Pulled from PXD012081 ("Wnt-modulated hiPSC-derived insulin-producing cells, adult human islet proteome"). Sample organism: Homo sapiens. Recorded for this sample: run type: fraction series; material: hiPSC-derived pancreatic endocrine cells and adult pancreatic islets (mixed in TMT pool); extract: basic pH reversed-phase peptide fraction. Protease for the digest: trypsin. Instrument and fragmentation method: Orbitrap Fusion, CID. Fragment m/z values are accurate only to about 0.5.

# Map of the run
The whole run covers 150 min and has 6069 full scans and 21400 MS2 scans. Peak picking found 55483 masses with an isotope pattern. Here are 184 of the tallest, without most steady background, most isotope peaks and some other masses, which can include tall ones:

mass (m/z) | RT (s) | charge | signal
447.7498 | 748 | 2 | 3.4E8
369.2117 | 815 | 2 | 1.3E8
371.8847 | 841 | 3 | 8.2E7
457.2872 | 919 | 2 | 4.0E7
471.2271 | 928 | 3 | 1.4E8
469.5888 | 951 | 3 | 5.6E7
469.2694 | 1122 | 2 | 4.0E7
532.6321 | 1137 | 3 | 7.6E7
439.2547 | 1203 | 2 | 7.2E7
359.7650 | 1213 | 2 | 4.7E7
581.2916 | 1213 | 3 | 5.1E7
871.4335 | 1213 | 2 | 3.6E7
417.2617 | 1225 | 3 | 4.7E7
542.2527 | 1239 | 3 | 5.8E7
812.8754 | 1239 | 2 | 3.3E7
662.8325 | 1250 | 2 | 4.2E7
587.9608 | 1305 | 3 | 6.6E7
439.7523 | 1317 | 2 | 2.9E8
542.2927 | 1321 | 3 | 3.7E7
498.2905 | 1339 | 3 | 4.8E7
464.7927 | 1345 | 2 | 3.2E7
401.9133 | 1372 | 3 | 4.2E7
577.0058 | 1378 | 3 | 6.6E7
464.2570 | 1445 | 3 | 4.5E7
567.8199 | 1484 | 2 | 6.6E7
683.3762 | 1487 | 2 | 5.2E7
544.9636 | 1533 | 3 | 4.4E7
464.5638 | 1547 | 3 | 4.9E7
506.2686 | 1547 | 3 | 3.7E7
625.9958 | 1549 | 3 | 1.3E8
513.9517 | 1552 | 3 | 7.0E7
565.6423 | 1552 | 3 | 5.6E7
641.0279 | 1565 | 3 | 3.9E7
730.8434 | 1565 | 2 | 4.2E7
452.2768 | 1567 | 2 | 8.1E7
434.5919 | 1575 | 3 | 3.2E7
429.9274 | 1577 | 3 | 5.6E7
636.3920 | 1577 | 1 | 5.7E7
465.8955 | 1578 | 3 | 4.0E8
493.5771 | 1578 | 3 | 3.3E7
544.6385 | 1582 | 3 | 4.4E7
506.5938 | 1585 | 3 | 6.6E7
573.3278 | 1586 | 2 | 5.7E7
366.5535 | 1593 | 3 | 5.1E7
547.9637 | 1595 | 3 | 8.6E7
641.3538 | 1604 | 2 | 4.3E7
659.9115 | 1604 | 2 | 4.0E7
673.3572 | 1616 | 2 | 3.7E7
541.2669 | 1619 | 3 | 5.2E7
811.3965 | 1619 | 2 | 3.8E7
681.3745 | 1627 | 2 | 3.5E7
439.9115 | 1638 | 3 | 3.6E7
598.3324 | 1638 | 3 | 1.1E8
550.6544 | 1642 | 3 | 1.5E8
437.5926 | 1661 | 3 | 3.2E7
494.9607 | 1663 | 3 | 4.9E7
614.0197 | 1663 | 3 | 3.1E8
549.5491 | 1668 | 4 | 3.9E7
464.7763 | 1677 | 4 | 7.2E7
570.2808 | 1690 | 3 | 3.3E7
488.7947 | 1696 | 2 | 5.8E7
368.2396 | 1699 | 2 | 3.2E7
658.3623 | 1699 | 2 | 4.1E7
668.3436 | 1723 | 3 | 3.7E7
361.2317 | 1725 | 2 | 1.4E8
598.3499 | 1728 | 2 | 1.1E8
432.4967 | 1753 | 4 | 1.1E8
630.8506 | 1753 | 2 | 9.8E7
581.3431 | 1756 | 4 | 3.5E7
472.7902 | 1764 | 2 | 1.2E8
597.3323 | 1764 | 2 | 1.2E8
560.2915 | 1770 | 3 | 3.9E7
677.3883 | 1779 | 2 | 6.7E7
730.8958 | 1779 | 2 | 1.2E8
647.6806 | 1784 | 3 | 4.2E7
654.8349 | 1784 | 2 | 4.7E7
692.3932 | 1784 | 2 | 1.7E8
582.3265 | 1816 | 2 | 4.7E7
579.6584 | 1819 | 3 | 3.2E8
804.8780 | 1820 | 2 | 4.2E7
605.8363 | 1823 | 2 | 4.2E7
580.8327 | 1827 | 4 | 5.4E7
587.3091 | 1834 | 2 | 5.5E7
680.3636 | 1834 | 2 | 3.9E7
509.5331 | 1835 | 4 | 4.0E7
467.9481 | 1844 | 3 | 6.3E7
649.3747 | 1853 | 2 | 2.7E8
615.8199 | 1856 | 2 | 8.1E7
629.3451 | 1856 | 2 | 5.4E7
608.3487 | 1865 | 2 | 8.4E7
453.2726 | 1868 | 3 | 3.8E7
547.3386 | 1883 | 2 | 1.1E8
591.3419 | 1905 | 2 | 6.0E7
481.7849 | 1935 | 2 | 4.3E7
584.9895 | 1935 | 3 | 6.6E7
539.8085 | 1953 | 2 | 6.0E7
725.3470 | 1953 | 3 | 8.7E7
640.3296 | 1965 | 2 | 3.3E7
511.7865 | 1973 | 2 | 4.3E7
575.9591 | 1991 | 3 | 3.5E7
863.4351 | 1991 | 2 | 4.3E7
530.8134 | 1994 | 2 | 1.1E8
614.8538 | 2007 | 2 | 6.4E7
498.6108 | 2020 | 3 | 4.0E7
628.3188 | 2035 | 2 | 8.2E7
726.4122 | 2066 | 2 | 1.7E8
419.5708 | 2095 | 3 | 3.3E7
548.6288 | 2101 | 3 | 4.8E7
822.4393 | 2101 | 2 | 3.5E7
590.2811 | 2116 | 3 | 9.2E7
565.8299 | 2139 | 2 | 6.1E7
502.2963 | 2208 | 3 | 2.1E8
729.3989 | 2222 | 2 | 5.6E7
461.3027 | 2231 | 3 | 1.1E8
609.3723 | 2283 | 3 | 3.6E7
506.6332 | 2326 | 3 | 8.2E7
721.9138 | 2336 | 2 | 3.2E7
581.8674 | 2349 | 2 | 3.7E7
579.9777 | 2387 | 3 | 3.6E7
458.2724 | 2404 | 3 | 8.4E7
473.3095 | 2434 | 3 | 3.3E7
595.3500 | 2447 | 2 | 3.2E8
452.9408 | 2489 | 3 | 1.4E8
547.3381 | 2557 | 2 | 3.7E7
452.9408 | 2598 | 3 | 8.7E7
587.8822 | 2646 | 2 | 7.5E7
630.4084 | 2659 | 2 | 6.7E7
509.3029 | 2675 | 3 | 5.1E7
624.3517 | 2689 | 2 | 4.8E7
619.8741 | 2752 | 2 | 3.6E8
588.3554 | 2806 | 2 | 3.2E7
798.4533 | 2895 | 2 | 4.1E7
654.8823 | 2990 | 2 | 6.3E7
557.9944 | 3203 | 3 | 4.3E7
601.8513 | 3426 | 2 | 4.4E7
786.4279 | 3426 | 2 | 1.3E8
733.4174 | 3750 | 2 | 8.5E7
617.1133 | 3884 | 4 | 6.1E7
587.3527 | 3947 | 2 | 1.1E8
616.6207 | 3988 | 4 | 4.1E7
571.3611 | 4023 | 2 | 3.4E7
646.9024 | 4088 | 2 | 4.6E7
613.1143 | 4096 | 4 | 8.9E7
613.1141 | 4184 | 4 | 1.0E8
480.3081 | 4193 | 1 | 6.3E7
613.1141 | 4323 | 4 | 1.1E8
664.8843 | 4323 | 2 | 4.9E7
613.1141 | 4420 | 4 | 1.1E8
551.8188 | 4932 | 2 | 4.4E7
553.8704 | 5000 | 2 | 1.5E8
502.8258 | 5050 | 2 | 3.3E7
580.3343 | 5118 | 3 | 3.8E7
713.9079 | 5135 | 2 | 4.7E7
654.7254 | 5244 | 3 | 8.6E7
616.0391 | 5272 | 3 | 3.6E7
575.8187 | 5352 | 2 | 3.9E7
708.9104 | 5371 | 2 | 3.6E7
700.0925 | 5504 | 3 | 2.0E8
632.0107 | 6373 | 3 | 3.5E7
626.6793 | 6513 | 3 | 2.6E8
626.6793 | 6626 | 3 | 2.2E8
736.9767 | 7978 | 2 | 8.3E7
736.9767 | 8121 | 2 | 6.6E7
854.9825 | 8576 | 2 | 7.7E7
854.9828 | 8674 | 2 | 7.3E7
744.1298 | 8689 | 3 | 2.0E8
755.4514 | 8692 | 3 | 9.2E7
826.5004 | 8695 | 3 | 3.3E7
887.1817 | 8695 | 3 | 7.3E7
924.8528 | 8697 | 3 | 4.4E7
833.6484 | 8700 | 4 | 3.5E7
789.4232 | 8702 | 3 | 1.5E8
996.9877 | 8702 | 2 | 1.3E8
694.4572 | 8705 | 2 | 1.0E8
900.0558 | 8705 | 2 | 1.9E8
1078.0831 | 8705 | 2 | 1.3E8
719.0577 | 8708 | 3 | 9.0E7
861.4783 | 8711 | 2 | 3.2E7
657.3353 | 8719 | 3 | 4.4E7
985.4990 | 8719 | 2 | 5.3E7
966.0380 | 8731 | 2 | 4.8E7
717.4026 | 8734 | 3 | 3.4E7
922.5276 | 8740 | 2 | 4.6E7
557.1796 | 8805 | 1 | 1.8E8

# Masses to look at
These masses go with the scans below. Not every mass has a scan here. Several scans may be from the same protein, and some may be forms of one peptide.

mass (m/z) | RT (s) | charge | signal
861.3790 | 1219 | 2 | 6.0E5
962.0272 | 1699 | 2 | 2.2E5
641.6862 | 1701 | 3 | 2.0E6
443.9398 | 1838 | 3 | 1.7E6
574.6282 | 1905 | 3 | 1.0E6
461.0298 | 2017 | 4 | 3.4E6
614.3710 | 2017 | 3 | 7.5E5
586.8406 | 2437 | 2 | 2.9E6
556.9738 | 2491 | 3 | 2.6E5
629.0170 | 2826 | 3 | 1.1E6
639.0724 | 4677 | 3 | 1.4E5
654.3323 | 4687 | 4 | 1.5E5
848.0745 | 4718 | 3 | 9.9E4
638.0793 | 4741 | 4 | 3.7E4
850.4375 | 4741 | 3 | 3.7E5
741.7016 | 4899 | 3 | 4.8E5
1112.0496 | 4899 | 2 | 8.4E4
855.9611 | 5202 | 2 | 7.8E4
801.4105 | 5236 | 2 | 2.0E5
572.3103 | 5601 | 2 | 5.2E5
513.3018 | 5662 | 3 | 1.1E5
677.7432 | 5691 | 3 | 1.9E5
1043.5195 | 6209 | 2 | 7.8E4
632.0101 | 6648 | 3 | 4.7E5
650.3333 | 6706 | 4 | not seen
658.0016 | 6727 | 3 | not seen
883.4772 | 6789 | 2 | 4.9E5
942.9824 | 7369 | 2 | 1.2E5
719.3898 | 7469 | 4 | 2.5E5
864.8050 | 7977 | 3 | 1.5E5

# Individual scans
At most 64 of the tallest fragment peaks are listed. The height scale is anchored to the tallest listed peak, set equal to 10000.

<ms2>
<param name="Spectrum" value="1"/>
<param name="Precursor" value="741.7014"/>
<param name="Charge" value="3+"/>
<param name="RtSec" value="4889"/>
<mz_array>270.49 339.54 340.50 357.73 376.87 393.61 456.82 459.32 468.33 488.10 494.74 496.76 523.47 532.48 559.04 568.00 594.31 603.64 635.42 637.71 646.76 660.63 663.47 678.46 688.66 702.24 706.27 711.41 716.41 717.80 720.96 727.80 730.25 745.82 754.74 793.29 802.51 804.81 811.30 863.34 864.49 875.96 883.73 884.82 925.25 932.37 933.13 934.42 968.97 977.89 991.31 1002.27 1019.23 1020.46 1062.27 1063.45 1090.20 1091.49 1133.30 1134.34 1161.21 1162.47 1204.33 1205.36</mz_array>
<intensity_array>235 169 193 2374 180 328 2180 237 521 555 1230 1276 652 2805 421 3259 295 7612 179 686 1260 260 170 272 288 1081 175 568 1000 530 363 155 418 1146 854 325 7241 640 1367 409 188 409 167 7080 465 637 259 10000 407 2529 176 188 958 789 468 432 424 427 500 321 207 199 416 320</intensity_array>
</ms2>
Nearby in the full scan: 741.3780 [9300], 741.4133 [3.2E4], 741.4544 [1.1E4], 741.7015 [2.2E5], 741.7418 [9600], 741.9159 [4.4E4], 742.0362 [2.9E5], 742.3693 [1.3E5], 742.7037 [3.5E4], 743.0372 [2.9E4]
Annotated peaks:
603.64  y(5)
716.41  y(6) +L
932.37  y(8) +ES
1019.23  y(9) +S
678.46  b(4)
863.34  b(6) +GQ
934.42  b(7) +A
646.76  b(12)^2+
754.74  b(14)^2+ +ES
811.30  b(15)^2+ +L
884.82  b(16)^2+ +F
977.89  b(18)^2+ +VS
702.24  b(13)-H2O^2+ or b(13)-NH3^2+
745.82  b(14)-H2O^2+ or b(14)-NH3^2+
864.49  b(6) isotope
ID: [TMT6plex]-YTPSGQAGAAASESLFVSNH
Confidence: 99%
From: Fructose-bisphosphate aldolase A (ALDOA, P04075)

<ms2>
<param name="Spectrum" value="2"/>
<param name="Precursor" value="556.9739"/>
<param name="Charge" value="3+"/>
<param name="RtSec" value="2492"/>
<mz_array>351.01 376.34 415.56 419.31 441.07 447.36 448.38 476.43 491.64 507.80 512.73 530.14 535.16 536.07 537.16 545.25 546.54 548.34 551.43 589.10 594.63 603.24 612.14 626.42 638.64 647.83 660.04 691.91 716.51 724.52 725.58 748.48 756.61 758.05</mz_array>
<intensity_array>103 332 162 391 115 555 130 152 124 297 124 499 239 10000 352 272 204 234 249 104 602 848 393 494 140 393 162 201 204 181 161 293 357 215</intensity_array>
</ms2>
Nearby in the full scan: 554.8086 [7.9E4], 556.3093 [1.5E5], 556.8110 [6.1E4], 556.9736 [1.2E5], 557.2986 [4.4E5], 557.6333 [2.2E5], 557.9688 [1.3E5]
Annotated peaks:
376.34  y(1) +K[TMT6plex]
447.36  y(2) +A
603.24  b(9)-H2O^2+ or b(9)-NH3^2+
448.38  y(2) isotope
ID: [TMT6plex]-IM[Oxidation]NM[Oxidation]EAGTLAK[TMT6plex]
Confidence: 60%
From: Medium-chain acyl-CoA ligase ACSF2, mitochondrial (ACSF2, Q96CM8), if the peptide is right

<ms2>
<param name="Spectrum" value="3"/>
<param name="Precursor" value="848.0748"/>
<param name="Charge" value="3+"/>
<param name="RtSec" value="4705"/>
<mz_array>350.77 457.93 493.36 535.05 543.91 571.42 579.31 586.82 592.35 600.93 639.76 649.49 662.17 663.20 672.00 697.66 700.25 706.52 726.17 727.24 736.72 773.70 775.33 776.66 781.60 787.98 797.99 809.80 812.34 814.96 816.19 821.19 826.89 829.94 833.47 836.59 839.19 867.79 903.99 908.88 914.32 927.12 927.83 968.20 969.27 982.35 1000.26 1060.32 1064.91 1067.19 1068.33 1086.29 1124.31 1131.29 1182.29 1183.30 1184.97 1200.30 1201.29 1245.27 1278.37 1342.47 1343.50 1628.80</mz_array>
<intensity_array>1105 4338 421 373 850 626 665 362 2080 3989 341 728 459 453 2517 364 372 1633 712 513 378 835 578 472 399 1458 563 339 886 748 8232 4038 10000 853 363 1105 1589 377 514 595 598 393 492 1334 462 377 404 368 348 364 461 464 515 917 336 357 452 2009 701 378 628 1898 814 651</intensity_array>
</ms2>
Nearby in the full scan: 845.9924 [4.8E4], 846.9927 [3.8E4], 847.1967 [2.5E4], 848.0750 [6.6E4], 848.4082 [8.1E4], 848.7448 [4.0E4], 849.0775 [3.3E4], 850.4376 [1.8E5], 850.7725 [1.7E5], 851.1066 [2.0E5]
Annotated peaks:
726.17  y(5)
839.19  y(6) +I
968.20  y(7) +E
1131.29  y(8) +Y
1245.27  y(9) +N
1342.47  y(10) +P
672.00  y(10)^2+
814.96  y(13)^2+ +ATN
700.25  b(4)
350.77  b(4)^2+
914.32  b(6) +VD
457.93  b(6)^2+
1086.29  b(8) +AT
543.91  b(8)^2+
1200.30  b(9) +N
600.93  b(9)^2+
706.52  b(11)^2+ +PN
787.98  b(12)^2+ +Y
908.88  b(14)^2+ +EI
982.35  b(15)^2+ +M[Oxidation]
821.19  y(6)-H2O
1068.33  b(8)-H2O
592.35  b(9)-NH3^2+
969.27  y(7) isotope
1201.29  b(9) isotope
1343.50  y(10) isotope
ID: [TMT6plex]-RAQDVDATNPNYEIM[Oxidation]C[Carbamidomethyl]MIR
Confidence: 95%
From: Kinesin-like protein KIF2A (KIF2A, O00139)

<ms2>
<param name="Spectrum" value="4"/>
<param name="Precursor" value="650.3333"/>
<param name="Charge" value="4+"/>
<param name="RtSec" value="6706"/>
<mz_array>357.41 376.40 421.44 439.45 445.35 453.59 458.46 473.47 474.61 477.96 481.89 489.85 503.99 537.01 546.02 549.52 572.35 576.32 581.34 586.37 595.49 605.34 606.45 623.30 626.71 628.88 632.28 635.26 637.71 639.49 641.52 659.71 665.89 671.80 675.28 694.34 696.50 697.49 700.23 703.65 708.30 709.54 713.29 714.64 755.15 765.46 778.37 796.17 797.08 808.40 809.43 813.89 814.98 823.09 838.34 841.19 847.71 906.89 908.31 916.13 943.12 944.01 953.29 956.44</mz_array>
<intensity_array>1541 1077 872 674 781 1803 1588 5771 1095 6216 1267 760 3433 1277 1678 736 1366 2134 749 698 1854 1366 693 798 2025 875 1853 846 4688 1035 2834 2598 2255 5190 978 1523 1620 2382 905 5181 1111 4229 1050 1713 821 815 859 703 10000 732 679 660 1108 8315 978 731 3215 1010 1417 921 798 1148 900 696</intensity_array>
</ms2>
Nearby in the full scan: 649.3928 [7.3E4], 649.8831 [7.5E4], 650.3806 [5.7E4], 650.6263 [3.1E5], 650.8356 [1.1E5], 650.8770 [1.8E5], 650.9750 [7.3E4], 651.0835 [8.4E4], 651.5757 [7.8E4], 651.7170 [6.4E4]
Annotated peaks:
445.35  y(4)
576.32  y(5) +M
713.29  y(6) +H
421.44  y(8)^2+ +GA
477.96  y(9)^2+ +I
641.52  y(12)^2+ +PDD
755.15  y(14)^2+ +VQ
503.99  y(14)^3+
549.52  y(15)^3+ +H
546.02  b(7)^2+
595.49  b(8)^2+ +V
765.46  b(11)^2+ +QPD
823.09  b(12)^2+ +D
908.31  b(14)^2+ +IG
813.89  b(12)-H2O^2+
357.41  y(6)^2+ or y(10)^3+
ID: [TMT6plex]-YFLQATHVQPDDIGAHMNVGR
Confidence: 99%
From: Protein O-mannosyl-transferase TMTC3 (TMTC3, Q6ZXV5)

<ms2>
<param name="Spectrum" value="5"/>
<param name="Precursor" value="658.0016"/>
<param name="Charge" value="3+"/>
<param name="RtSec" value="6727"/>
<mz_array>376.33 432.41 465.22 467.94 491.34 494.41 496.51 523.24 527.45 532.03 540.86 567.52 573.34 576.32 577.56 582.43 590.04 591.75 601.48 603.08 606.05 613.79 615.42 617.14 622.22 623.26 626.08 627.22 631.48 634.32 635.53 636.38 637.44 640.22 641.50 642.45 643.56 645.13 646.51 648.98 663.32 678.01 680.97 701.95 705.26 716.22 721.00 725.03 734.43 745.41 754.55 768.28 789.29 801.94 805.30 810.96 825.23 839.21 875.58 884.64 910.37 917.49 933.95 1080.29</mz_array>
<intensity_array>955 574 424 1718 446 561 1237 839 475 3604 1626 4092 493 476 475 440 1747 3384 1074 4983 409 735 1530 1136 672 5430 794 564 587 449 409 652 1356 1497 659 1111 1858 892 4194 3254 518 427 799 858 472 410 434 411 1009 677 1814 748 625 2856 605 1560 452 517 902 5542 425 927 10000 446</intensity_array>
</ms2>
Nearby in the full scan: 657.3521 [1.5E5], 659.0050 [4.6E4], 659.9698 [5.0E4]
Against scan 1, the neutral mass is about 251.10 Da lighter. The peaks in common include that scan's b(12)^2+, b(14)^2+, b(15)^2+ and b(16)^2+. Shifted by that mass: that scan's y(6) to 465.22 (y(4) here), y(9) to 768.28 (y(7) here).
Annotated peaks:
465.22  y(4)
768.28  y(7) +SES
910.37  y(9) +AA
494.41  b(2) +[TMT6plex]-YT
467.94  b(7)^2+
532.03  b(9)^2+ +GA
567.52  b(10)^2+ +A
603.08  b(11)^2+ +A
646.51  b(12)^2+ +S
754.55  b(14)^2+ +ES
810.96  b(15)^2+ +L
884.64  b(16)^2+ +F
933.95  b(17)^2+ +V
663.32  y(6)-H2O
573.34  b(3)-H2O
917.49  b(7)-NH3
637.44  b(12)-H2O^2+
701.95  b(13)-H2O^2+
801.94  b(15)-H2O^2+
875.58  b(16)-H2O^2+
ID: [TMT6plex]-YTPSGQAGAAASESLFVS
Confidence: 90%
From: Fructose-bisphosphate aldolase A (ALDOA, P04075)

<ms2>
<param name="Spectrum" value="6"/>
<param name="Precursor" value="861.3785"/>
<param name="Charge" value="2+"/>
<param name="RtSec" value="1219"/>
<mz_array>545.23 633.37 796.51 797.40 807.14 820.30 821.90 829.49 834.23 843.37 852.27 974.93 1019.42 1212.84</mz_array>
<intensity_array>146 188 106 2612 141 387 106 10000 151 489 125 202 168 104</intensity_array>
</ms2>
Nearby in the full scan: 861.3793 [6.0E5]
Annotated peaks: -
ID: [TMT6plex]-AM[Oxidation]QEFGTM[Oxidation]C[Carbamidomethyl]TER
Confidence: 60%
From: E3 ubiquitin-protein ligase listerin (LTN1, O94822), if the peptide is right

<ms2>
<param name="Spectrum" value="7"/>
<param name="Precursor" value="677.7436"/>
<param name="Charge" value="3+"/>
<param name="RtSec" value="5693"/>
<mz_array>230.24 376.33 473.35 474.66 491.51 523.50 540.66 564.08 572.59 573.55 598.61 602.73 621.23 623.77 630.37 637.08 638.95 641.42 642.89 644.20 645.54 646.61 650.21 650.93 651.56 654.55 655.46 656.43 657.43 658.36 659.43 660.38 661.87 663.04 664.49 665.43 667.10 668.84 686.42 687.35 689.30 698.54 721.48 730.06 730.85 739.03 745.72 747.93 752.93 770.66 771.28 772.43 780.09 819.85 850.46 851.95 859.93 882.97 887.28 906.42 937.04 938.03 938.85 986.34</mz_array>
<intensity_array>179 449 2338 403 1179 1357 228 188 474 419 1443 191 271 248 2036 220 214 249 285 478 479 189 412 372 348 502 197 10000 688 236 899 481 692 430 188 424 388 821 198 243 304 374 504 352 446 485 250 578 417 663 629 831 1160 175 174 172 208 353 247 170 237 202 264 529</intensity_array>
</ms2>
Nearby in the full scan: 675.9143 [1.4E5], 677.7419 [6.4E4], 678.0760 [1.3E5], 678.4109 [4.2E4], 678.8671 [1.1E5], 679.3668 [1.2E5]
Annotated peaks:
376.33  y(1) +K[TMT6plex]
473.35  y(2) +P
659.43  y(4) +SV
772.43  y(5) +I
523.50  b(5)^2+
630.37  b(7)^2+ +VD
780.09  b(10)^2+ +ISV
641.42  y(4)-H2O
660.38  y(4) isotope
ID: [TMT6plex]-VK[TMT6plex]M[Oxidation]PDVDISVPK[TMT6plex]
Confidence: 99%
From: Neuroblast differentiation-associated protein AHNAK (AHNAK, Q09666)

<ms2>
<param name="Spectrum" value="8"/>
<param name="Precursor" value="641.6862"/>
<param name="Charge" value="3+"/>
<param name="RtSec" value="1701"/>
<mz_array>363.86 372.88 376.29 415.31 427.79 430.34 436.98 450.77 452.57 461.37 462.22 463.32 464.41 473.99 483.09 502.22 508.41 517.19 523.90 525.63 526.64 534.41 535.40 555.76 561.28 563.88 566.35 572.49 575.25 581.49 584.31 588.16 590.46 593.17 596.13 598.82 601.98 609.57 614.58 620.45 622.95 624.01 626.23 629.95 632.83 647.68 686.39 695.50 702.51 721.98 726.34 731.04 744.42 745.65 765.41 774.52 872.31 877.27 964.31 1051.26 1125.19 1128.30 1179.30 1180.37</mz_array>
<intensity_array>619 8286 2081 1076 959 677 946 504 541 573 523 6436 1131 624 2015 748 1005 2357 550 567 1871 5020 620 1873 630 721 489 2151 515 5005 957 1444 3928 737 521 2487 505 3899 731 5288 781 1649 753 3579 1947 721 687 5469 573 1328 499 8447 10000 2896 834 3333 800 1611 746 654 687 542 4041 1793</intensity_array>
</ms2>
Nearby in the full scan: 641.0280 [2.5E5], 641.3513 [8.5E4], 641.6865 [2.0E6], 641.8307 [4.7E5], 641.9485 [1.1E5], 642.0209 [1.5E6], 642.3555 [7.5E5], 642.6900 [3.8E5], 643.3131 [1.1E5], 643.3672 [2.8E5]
Annotated peaks:
376.29  y(1) +K[TMT6plex]
463.32  y(2) +S
534.41  y(3) +A
744.42  y(5) +PL
372.88  y(5)^2+
436.98  y(6)^2+ +Q
523.90  y(8)^2+ +SS
702.51  y(9)^2+ +K[TMT6plex]
555.76  y(12)^3+ +SSS
598.82  y(13)^3+ +E
877.27  b(6)
964.31  b(7) +S
483.09  b(7)^2+
1179.30  b(9) +SQ
590.46  b(9)^2+
695.50  b(11)^2+ +PL
731.04  b(12)^2+ +A
774.52  b(13)^2+ +S
502.22  b(5)-H2O
581.49  b(9)-H2O^2+
629.95  b(10)-H2O^2+
721.98  b(12)-H2O^2+
765.41  b(13)-H2O^2+
517.19  b(8)-H2O^2+ or y(3)-NH3
526.64  b(8)^2+ or y(11)^3+
464.41  y(2) isotope
535.40  y(3) isotope
1180.37  b(9) isotope
ID: [Acetyl]-SESSSK[TMT6plex]SSQPLASK[TMT6plex]
Confidence: 99%
From: High mobility group protein HMG-I/HMG-Y (HMGA1, P17096)

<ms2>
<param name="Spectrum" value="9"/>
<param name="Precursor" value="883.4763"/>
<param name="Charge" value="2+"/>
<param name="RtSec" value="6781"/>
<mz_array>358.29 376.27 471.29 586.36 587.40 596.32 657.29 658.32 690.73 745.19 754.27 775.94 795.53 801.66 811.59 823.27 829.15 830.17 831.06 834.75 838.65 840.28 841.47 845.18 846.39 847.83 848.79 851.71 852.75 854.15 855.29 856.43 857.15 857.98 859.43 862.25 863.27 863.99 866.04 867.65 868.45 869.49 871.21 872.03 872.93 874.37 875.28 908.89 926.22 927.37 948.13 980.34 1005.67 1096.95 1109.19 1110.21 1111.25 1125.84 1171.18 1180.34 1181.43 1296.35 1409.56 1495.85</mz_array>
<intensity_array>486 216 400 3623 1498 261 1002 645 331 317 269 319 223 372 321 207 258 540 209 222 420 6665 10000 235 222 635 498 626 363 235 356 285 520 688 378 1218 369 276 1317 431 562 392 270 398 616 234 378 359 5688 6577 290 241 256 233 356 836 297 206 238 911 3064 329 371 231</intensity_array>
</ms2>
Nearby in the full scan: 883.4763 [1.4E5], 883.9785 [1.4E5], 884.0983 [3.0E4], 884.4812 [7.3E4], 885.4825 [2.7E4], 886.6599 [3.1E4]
Annotated peaks:
596.32  y(5)
840.28  y(7) +PF
1180.34  y(11)
358.29  b(1) +[TMT6plex]-Q
471.29  b(2) +I
586.36  b(3) +D
657.29  b(4) +A
754.27  b(5) +P
926.22  b(7) +GD
587.40  b(3) isotope
ID: [TMT6plex]-QIDAPGDPFPLNPR
Confidence: 99%
From: Pre-rRNA-processing protein TSR1 homolog (TSR1, Q2NL82)

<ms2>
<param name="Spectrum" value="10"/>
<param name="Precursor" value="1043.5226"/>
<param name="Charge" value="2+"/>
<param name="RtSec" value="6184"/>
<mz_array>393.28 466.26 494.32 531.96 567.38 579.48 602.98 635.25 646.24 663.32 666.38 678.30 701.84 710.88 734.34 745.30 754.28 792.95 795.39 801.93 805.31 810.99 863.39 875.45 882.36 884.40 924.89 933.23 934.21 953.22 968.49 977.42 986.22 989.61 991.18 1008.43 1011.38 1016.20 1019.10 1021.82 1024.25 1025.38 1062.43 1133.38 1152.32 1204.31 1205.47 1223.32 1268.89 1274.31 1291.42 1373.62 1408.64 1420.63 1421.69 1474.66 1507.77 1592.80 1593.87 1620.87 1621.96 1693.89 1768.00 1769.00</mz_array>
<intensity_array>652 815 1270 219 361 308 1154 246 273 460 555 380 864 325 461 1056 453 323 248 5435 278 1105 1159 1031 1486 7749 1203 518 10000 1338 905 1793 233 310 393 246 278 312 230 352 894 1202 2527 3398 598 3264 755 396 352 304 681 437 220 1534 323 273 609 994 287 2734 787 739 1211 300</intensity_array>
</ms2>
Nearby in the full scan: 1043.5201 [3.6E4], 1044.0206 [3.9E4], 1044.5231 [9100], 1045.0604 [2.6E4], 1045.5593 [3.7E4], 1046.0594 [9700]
Against scan 5, this peptide measures about 114.05 Da heavier. Recurring here: that scan's b(2). Moved by the same mass: scan 5's y(4) to 579.48 (y(5) here), y(7) to 882.36 (y(8) here), y(9) to 1024.25 (y(10) here).
Annotated peaks:
579.48  y(5)
666.38  y(6) +S
795.39  y(7) +E
882.36  y(8) +S
953.22  y(9) +A
1024.25  y(10) +A
1152.32  y(12) +GA
1408.64  y(15) +GQA
1592.80  y(17) +PS
1693.89  y(18) +T
393.28  b(1) +[TMT6plex]-Y
494.32  b(2) +T
678.30  b(4) +PS
863.39  b(6) +GQ
934.21  b(7) +A
1062.43  b(9) +GA
1133.38  b(10) +A
1204.31  b(11) +A
1291.42  b(12) +S
1420.63  b(13) +E
1507.77  b(14) +S
1620.87  b(15) +L
1768.00  b(16) +F
466.26  y(4) or a(2)
1421.69  b(13) isotope
1593.87  y(17) isotope
1621.96  b(15) isotope
1769.00  b(16) isotope
ID: [TMT6plex]-YTPSGQAGAAASESLFVSN
Confidence: 99%
From: Fructose-bisphosphate aldolase A (ALDOA, P04075)

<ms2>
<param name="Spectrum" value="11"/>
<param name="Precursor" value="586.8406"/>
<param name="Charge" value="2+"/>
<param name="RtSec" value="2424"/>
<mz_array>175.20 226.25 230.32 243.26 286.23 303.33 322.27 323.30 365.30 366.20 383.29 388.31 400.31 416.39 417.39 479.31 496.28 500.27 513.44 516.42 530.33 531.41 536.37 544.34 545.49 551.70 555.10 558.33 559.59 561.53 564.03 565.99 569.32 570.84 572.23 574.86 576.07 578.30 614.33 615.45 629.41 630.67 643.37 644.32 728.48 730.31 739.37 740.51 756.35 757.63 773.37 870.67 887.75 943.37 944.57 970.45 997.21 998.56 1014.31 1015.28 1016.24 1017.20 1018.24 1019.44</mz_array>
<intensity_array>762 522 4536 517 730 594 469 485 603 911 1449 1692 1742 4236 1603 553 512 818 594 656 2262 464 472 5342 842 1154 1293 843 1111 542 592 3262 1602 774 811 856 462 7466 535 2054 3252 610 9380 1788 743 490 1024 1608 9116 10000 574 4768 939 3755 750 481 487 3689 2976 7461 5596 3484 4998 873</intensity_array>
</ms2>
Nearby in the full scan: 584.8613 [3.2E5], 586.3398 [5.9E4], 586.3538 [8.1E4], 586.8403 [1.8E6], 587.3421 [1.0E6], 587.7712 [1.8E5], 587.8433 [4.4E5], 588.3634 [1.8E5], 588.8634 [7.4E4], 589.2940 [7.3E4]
Annotated peaks:
175.20  y(1) +R
303.33  y(2) +Q
530.33  y(4) +IN
629.41  y(5) +V
757.63  y(6) +Q
416.39  b(1) +[TMT6plex]-W
544.34  b(2) +Q
643.37  b(3) +V
756.35  b(4) +I
870.67  b(5) +N
998.56  b(6) +Q
286.23  y(2)-NH3
400.31  y(3)-NH3
513.44  y(4)-NH3
740.51  y(6)-NH3
388.31  a(1)
516.42  a(2)
615.45  a(3)
728.48  a(4)
739.37  b(4)-NH3 or y(6)-H2O
578.30  precursor-H2O^2+
531.41  y(4) isotope
545.49  b(2) isotope
644.32  b(3) isotope
ID: [TMT6plex]-WQVINQR
Confidence: 99%
From: Exportin-5 (XPO5, Q9HAV4)

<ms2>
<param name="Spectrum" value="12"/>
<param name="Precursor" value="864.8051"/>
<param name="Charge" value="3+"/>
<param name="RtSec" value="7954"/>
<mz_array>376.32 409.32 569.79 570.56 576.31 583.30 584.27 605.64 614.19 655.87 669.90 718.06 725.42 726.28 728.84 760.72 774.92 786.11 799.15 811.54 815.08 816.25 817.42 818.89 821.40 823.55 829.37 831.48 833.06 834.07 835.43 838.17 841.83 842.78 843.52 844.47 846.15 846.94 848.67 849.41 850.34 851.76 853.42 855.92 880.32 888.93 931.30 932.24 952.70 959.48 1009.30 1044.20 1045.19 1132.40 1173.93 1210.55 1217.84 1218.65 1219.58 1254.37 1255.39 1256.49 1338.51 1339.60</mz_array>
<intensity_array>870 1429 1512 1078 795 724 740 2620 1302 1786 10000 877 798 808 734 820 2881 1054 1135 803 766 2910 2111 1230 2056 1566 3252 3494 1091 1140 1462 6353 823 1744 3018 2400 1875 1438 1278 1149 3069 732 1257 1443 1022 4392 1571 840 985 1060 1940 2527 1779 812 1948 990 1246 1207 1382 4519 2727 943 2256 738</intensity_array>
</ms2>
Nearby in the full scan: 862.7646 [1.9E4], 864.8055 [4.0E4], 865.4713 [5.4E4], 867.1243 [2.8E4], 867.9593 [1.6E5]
Annotated peaks:
816.25  y(7)
931.30  y(8) +D
1044.20  y(9) +I
1254.37  y(11) +PI
1132.40  y(21)^2+
726.28  b(5)
1210.55  b(10)
605.64  b(10)^2+
1338.51  b(11) +Q
669.90  b(11)^2+
774.92  b(13)^2+ +PI
831.48  b(14)^2+ +I
888.93  b(15)^2+ +D
952.70  b(16)^2+ +Q
1009.30  b(17)^2+ +L
1173.93  b(20)^2+ +AEE
932.24  y(8) isotope
1255.39  y(11) isotope
1339.60  b(11) isotope
ID: [TMT6plex]-VGRPSN[Deamidated]IGQAQPIIDQLAEEAR
Confidence: 65%
Alternative assignments: [TMT6plex]-VGRPSNIGQAQ[Deamidated]PIIDQLAEEAR (confidence 15%); [TMT6plex]-VGRPSNIGQ[Deamidated]AQPIIDQLAEEAR (confidence 15%)
Positional isomers that this scan does not fully resolve.
From: Isoform 5 of Poly(U)-binding-splicing factor PUF60 (PUF60, Q9UHX1-5) (or a close relative)

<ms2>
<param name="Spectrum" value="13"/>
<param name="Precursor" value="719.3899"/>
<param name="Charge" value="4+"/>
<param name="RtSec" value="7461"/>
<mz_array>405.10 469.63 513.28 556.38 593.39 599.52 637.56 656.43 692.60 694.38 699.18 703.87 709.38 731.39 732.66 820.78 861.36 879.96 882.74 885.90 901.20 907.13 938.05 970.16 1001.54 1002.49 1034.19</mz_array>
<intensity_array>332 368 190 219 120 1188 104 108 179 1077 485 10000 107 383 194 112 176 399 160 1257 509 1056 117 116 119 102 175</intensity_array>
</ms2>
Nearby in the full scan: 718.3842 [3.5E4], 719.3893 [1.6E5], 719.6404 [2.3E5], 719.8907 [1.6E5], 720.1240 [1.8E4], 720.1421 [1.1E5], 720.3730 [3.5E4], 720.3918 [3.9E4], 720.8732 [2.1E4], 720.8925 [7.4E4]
Annotated peaks:
405.10  y(4)^2+
469.63  y(5)^2+ +E
556.38  y(9)^3+
731.39  b(5)
901.20  b(17)^3+
ID: [TMT6plex]-SVTVDSM[Oxidation]DEEK[TMT6plex]IEEYLK[TMT6plex]R
Confidence: 90%
From: Transcription initiation factor IIE subunit beta (GTF2E2, P29084)

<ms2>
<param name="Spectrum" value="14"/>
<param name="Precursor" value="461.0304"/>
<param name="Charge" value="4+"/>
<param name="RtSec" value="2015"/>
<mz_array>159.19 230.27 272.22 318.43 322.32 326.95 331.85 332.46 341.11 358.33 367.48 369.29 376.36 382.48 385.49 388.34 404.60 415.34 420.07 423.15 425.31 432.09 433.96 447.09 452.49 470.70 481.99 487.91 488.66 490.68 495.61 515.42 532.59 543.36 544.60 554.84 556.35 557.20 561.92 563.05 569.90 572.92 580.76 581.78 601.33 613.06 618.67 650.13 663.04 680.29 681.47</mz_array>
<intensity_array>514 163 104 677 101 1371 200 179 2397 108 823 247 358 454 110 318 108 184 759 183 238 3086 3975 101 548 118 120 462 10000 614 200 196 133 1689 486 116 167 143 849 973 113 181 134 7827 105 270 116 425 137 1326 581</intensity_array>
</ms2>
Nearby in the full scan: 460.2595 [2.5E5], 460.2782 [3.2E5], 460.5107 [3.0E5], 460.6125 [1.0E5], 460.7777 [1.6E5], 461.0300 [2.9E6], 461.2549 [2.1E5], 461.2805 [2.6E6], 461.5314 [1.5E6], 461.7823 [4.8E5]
Annotated peaks:
376.36  y(1) +K[TMT6plex]
367.48  y(2)^2+ +K[TMT6plex]
432.09  y(3)^2+ +E
488.66  y(4)^2+ +L
581.78  y(5)^2+ +W
650.13  y(6)^2+ +H
543.36  b(3) +[TMT6plex]-QGQ
680.29  b(4) +H
341.11  b(4)^2+
433.96  b(5)^2+ or y(6)^3+
159.19  W immonium
681.47  b(4) isotope
ID: [TMT6plex]-QGQHWLEK[TMT6plex]K[TMT6plex]
Confidence: 99%
From: Signal peptidase complex catalytic subunit SEC11A (SEC11A, P67812)

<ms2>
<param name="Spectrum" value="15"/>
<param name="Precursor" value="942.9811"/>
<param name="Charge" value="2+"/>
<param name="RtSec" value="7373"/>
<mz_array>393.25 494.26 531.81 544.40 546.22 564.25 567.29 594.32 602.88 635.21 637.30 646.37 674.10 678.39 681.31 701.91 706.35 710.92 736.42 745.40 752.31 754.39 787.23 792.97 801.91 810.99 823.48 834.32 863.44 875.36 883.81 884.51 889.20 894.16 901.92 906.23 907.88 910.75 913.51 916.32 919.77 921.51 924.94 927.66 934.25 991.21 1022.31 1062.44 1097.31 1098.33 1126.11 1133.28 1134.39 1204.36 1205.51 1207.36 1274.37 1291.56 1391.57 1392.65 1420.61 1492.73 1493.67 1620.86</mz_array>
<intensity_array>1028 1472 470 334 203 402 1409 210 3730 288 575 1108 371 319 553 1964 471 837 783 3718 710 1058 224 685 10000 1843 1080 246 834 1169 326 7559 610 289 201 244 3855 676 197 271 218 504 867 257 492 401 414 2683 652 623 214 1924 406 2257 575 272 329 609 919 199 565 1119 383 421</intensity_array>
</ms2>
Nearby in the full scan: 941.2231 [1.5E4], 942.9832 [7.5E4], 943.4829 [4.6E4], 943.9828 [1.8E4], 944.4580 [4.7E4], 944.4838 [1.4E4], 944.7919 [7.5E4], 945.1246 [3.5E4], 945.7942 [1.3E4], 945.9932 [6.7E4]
Compared with scan 5, this peptide measures about 87.04 Da lighter. Recurring here: that scan's b(2). Moved by the same mass: that scan's y(7) to 681.31 (y(6) here), y(9) to 823.48 (y(8) here).
Annotated peaks:
594.32  y(5)
681.31  y(6) +S
752.31  y(7) +A
823.48  y(8) +A
1391.57  y(15)
1492.73  y(16) +T
393.25  b(1) +[TMT6plex]-Y
494.26  b(2) +T
678.39  b(4) +PS
863.44  b(6) +GQ
1062.44  b(9) +AGA
1204.36  b(11) +AA
1291.56  b(12) +S
1420.61  b(13) +E
1620.86  b(15) +SL
916.32  b(7)-H2O
1205.51  b(11) isotope
1493.67  y(16) isotope
ID: [TMT6plex]-YTPSGQAGAAASESLFV
Confidence: 99%
From: Fructose-bisphosphate aldolase A (ALDOA, P04075)

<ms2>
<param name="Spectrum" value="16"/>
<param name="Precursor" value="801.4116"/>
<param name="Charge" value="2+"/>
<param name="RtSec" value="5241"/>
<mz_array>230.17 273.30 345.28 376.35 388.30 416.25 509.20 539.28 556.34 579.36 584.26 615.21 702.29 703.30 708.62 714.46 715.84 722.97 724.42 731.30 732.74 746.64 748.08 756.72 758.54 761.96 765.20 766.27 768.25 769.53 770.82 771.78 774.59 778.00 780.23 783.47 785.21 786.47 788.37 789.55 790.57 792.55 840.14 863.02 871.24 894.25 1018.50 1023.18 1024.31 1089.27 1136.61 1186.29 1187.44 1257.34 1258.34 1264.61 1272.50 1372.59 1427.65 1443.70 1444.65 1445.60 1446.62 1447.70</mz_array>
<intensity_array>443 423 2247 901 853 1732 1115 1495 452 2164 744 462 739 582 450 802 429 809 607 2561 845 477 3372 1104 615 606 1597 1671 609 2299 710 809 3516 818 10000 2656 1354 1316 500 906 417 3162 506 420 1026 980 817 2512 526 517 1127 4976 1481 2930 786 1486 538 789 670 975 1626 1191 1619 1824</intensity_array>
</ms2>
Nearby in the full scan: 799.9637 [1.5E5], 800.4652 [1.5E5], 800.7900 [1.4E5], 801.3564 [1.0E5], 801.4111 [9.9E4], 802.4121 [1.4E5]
Annotated peaks:
579.36  y(4)
871.24  y(6) +YE
1018.50  y(7) +F
1186.29  y(9) +PA
345.28  b(1) +[TMT6plex]-D
416.25  b(2) +A
584.26  b(4) +PA
731.30  b(5) +F
894.25  b(6) +Y
1136.61  b(8) +EL
1264.61  b(9) +Q
1427.65  b(10) +Y
388.30  a(2)
556.34  a(4)
792.55  precursor-H2O^2+
1187.44  y(9) isotope
ID: [TMT6plex]-DAPAFYELQYR
Confidence: 99%
From: A disintegrin and metalloproteinase with thrombospondin motifs 7 (ADAMTS7, Q9UKP4)

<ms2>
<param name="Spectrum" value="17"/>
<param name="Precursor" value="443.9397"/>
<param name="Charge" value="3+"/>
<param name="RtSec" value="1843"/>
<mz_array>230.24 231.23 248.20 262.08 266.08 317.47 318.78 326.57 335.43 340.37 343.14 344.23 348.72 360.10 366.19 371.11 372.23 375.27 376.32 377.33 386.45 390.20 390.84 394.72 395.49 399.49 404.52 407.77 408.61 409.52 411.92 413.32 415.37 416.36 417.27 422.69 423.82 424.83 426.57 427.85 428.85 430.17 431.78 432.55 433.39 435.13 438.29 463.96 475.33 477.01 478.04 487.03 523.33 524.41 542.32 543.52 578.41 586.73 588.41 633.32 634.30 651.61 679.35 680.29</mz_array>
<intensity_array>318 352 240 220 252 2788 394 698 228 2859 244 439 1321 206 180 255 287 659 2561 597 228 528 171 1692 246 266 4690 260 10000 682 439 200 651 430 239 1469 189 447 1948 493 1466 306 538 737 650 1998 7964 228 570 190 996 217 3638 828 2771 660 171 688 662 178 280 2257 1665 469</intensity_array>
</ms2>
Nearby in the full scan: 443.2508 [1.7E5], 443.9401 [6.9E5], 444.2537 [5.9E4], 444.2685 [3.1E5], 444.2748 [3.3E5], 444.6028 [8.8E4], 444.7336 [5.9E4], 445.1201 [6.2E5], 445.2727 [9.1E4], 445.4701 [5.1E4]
Annotated peaks:
376.32  y(1) +K[TMT6plex]
523.33  y(2) +F
394.72  y(4)^2+ +HQ
344.23  b(1) +[TMT6plex]-N
542.32  b(3) +VV
679.35  b(4) +H
340.37  b(4)^2+
404.52  b(5)^2+ +Q
478.04  b(6)^2+ +F
438.29  precursor-H2O^3+
377.33  y(1) isotope
524.41  y(2) isotope
543.52  b(3) isotope
680.29  b(4) isotope
ID: [TMT6plex]-NVVHQFK[TMT6plex]
Confidence: 95%
From: Lysine-specific demethylase RSBN1L (RSBN1L, Q6PCB5)

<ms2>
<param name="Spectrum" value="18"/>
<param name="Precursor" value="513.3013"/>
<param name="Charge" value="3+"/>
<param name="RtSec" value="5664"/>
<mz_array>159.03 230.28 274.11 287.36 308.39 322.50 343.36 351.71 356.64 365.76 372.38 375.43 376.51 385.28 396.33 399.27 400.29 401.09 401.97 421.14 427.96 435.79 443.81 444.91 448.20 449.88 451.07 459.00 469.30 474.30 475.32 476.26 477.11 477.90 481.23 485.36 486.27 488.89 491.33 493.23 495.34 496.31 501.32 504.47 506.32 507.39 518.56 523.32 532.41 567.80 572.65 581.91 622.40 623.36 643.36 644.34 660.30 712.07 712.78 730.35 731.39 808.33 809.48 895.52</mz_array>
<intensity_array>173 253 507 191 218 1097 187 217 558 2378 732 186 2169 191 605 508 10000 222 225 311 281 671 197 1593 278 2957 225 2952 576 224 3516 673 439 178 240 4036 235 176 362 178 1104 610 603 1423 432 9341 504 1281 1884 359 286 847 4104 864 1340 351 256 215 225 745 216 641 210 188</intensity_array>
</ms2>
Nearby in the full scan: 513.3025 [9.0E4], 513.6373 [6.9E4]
Annotated peaks:
475.32  y(2) +VK[TMT6plex]
622.40  y(3) +F
895.52  y(5) +SW
448.20  y(5)^2+
506.32  b(2) +[TMT6plex]-LY
643.36  b(3) +H
322.50  b(3)^2+
730.35  b(4) +S
365.76  b(4)^2+
459.00  b(5)^2+ +W
532.41  b(6)^2+ +F
581.91  b(7)^2+ +V
449.88  b(5)-H2O^2+
523.32  b(6)-H2O^2+
507.39  precursor-H2O^3+
159.03  W immonium
476.26  y(2) isotope
623.36  y(3) isotope
644.34  b(3) isotope
731.39  b(4) isotope
ID: [TMT6plex]-LYHSWFVK[TMT6plex]
Confidence: 99%
From: Transmembrane protein 245 (TMEM245, Q9H330)

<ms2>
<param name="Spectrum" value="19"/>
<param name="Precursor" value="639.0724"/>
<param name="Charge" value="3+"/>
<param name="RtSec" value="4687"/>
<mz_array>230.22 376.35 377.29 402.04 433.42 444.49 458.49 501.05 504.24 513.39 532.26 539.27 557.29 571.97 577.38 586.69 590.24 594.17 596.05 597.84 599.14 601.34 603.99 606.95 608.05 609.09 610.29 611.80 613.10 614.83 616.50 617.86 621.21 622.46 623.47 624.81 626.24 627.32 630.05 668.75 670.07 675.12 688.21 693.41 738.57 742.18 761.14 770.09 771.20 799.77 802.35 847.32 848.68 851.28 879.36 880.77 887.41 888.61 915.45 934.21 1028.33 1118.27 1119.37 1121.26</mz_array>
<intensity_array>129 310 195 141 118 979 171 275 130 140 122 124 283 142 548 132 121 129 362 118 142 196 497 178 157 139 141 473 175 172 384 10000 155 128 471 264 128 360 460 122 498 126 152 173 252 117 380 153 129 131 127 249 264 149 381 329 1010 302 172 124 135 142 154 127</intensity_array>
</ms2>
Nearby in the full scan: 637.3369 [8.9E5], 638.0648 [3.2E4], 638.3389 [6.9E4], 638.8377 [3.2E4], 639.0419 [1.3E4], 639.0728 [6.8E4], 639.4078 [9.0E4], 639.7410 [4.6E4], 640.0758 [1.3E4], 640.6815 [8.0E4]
Annotated peaks:
376.35  y(1) +K[TMT6plex]
887.41  y(4) +PGK[TMT6plex]
444.49  y(4)^2+
501.05  y(5)^2+ +I
557.29  y(6)^2+ +I
670.07  y(8)^2+ +PQ
577.38  b(3) +[TMT6plex]-SLM[Oxidation]
ID: [TMT6plex]-SLM[Oxidation]PQIIPGK[TMT6plex]K[TMT6plex]
Confidence: 99%
From: Protein O-mannosyl-transferase TMTC3 (TMTC3, Q6ZXV5)

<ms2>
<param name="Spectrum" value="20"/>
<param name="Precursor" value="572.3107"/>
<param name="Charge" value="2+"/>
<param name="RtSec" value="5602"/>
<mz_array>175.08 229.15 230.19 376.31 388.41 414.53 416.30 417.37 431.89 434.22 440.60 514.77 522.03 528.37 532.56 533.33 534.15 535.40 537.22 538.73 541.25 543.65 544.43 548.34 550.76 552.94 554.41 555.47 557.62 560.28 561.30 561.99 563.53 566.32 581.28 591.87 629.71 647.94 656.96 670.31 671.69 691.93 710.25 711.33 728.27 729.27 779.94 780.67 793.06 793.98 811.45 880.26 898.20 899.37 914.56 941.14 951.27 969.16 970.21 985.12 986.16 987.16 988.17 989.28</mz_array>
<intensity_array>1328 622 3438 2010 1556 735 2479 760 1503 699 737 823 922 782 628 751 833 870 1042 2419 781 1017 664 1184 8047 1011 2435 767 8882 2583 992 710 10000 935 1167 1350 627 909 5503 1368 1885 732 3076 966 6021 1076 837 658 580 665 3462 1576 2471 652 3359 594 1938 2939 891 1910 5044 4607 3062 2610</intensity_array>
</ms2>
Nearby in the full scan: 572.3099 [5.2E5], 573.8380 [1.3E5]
Annotated peaks:
175.08  y(1) +R
434.22  y(4) +TSA
581.28  y(5) +F
728.27  y(6) +F
416.30  b(1) +[TMT6plex]-W
710.25  b(3) +FF
811.45  b(4) +T
898.20  b(5) +S
229.15  y(2)-NH3
880.26  b(5)-H2O
951.27  b(6)-H2O
535.40  a(2)
563.53  precursor-H2O^2+
417.37  b(1) isotope
711.33  b(3) isotope
729.27  y(6) isotope
899.37  b(5) isotope
ID: [TMT6plex]-WFFTSAR
Confidence: 99%
From: Pre-rRNA-processing protein TSR1 homolog (TSR1, Q2NL82)

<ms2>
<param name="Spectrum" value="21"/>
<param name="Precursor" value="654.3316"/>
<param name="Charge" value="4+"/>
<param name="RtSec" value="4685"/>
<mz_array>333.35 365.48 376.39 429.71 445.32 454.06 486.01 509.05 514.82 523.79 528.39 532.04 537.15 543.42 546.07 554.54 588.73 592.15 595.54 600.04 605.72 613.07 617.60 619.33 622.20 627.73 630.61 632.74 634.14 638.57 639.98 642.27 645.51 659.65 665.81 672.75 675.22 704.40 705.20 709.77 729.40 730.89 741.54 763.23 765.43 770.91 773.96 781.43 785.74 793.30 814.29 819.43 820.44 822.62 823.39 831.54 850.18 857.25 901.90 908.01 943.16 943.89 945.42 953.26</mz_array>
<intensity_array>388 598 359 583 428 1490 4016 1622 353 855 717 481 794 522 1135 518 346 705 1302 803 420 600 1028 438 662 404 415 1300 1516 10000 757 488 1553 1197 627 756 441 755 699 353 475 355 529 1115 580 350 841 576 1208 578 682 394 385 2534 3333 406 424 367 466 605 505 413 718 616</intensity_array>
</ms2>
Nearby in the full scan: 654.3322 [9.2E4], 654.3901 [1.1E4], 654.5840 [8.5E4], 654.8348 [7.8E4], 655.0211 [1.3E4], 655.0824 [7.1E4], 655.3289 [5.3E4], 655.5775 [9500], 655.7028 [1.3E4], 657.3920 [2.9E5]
Relative to scan 4, this peptide measures about 15.99 Da heavier. Shared peaks include scan 4's b(7)^2+, b(8)^2+, b(12)^2+ and y(4). Shifted by that mass, divided by the ion's charge: scan 4's y(6) to 729.40, y(9)^2+ to 486.01, y(14)^2+ to 763.23, y(14)^3+ to 509.05.
Annotated peaks:
445.32  y(4)
729.40  y(6) +HM[Oxidation]
486.01  y(9)^2+ +IGA
763.23  y(14)^2+
509.05  y(14)^3+
781.43  b(4)
546.07  b(7)^2+ +ATH
595.54  b(8)^2+ +V
659.65  b(9)^2+ +Q
823.39  b(12)^2+ +PDD
ID: [TMT6plex]-YFLQATHVQPDDIGAHM[Oxidation]NVGR
Confidence: 99%
From: Protein O-mannosyl-transferase TMTC3 (TMTC3, Q6ZXV5)

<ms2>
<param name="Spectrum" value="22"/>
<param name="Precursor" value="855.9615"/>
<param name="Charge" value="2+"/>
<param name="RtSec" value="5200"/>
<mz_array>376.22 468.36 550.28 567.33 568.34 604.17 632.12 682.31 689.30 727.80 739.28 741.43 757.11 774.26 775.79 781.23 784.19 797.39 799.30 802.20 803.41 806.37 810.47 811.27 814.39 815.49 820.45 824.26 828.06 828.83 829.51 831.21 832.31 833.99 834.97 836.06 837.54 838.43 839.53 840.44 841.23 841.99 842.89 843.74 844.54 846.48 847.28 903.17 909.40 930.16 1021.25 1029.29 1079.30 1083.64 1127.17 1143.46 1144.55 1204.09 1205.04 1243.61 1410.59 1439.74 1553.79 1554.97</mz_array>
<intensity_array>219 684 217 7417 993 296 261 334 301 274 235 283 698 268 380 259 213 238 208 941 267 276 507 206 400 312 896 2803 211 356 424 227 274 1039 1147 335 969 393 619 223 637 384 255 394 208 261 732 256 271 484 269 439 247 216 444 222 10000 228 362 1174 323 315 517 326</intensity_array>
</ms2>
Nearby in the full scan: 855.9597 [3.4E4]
Annotated peaks:
468.36  y(4)
567.33  y(5) +V
682.31  y(6) +D
909.40  y(8) +QV
1410.59  y(13)
632.12  b(4)
689.30  b(5) +G
802.20  b(6) +L
1144.55  b(9) +QVD
1243.61  b(10) +V
1439.74  b(12) +PV
550.28  y(5)-NH3
604.17  a(4)
774.26  a(6)
568.34  y(5) isotope
ID: [TMT6plex]-AGNC[Carbamidomethyl]GLQVDVPVPR
Confidence: 99%
From: Phosphoribosylformylglycinamidine synthase (PFAS, O15067)

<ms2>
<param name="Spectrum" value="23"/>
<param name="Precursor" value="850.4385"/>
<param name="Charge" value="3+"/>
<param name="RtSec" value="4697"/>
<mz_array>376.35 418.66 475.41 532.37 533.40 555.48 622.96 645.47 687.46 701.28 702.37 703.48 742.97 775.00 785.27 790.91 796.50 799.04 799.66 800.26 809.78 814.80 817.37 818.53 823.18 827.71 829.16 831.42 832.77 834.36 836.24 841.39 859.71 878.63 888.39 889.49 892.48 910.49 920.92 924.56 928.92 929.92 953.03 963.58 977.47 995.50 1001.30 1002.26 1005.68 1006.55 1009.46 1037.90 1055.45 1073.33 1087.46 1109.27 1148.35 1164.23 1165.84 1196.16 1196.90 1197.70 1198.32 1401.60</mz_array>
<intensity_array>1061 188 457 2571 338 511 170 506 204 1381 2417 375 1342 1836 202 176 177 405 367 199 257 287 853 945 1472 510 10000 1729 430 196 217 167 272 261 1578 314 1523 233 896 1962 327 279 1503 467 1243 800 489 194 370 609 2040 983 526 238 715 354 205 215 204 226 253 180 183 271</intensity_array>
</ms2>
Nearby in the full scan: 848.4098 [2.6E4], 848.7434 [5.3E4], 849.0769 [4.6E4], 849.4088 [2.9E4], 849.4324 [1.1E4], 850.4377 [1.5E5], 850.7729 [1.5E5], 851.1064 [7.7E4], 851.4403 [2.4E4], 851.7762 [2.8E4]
Annotated peaks:
376.35  y(1) +K[TMT6plex]
475.41  y(2) +V
532.37  y(3) +G
645.47  y(4) +L
702.37  y(5) +G
888.39  y(7) +GE
785.27  y(12)^2+
836.24  b(5)
1109.27  b(8) +SGE
1401.60  b(10) +YE
701.28  b(10)^2+
775.00  b(11)^2+ +M[Oxidation]
924.56  b(14)^2+ +LGE
953.03  b(15)^2+ +G
1009.46  b(16)^2+ +L
1037.90  b(17)^2+ +G
1087.46  b(18)^2+ +V
818.53  b(5)-H2O
831.42  y(6) or b(12)^2+
533.40  y(3) isotope
703.48  y(5) isotope
889.49  y(7) isotope
ID: [TMT6plex]-RTGYESGEYEM[Oxidation]LGEGLGVK[TMT6plex]
Confidence: 99%
From: Dynactin subunit 2 (DCTN2, Q13561)

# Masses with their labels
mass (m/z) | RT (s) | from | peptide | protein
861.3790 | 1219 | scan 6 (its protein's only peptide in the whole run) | [TMT6plex]-AM[Oxidation]QEFGTM[Oxidation]C[Carbamidomethyl]TER (uncertain) | LTN1, if the peptide is right (rests on one peptide)
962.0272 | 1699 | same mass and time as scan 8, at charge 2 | [Acetyl]-SESSSK[TMT6plex]SSQPLASK[TMT6plex] | HMGA1
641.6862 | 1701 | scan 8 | [Acetyl]-SESSSK[TMT6plex]SSQPLASK[TMT6plex] | HMGA1
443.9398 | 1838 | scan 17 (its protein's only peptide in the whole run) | [TMT6plex]-NVVHQFK[TMT6plex] | RSBN1L (rests on one peptide)
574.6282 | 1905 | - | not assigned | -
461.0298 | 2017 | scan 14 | [TMT6plex]-QGQHWLEK[TMT6plex]K[TMT6plex] | SEC11A
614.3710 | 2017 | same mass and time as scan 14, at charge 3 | [TMT6plex]-QGQHWLEK[TMT6plex]K[TMT6plex] | SEC11A
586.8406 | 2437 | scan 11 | [TMT6plex]-WQVINQR | XPO5
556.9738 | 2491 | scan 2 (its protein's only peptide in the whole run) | [TMT6plex]-IM[Oxidation]NM[Oxidation]EAGTLAK[TMT6plex] (uncertain) | ACSF2, if the peptide is right (rests on one peptide)
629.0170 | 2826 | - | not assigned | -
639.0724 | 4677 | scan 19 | [TMT6plex]-SLM[Oxidation]PQIIPGK[TMT6plex]K[TMT6plex] | TMTC3
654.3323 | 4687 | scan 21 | [TMT6plex]-YFLQATHVQPDDIGAHM[Oxidation]NVGR | TMTC3
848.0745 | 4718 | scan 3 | [TMT6plex]-RAQDVDATNPNYEIM[Oxidation]C[Carbamidomethyl]MIR | KIF2A
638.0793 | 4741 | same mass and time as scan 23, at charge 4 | [TMT6plex]-RTGYESGEYEM[Oxidation]LGEGLGVK[TMT6plex] | DCTN2
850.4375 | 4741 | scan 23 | [TMT6plex]-RTGYESGEYEM[Oxidation]LGEGLGVK[TMT6plex] | DCTN2
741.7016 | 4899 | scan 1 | [TMT6plex]-YTPSGQAGAAASESLFVSNH | ALDOA
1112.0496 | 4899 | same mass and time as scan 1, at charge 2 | [TMT6plex]-YTPSGQAGAAASESLFVSNH | ALDOA
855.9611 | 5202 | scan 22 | [TMT6plex]-AGNC[Carbamidomethyl]GLQVDVPVPR | PFAS
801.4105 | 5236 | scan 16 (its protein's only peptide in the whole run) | [TMT6plex]-DAPAFYELQYR | ADAMTS7 (rests on one peptide)
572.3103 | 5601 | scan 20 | [TMT6plex]-WFFTSAR | TSR1
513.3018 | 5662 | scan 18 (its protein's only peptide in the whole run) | [TMT6plex]-LYHSWFVK[TMT6plex] | TMEM245 (rests on one peptide)
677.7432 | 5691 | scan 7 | [TMT6plex]-VK[TMT6plex]M[Oxidation]PDVDISVPK[TMT6plex] | AHNAK
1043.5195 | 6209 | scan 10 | [TMT6plex]-YTPSGQAGAAASESLFVSN | ALDOA
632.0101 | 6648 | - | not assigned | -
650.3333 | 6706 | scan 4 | [TMT6plex]-YFLQATHVQPDDIGAHMNVGR | TMTC3
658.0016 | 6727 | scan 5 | [TMT6plex]-YTPSGQAGAAASESLFVS | ALDOA
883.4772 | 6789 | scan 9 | [TMT6plex]-QIDAPGDPFPLNPR | TSR1
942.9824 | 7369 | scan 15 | [TMT6plex]-YTPSGQAGAAASESLFV | ALDOA
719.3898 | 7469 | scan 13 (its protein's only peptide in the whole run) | [TMT6plex]-SVTVDSM[Oxidation]DEEK[TMT6plex]IEEYLK[TMT6plex]R | GTF2E2 (rests on one peptide)
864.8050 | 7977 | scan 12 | [TMT6plex]-VGRPSN[Deamidated]IGQAQPIIDQLAEEAR (site uncertain) | PUF60 (or a close relative)

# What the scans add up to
- Scans 1, 5, 10 and 15: 4 peptides of Fructose-bisphosphate aldolase A (ALDOA, P04075). These scans cover residues 343-362 of its 364 residues.
- Scans 4, 19 and 21: 2 peptides of Protein O-mannosyl-transferase TMTC3 (TMTC3, Q6ZXV5). These scans cover residues 468-488 and 508-518 of its 915 residues.
- Scans 9 and 20: 2 peptides of Pre-rRNA-processing protein TSR1 homolog (TSR1, Q2NL82). These scans cover residues 133-139 and 301-314 of its 804 residues.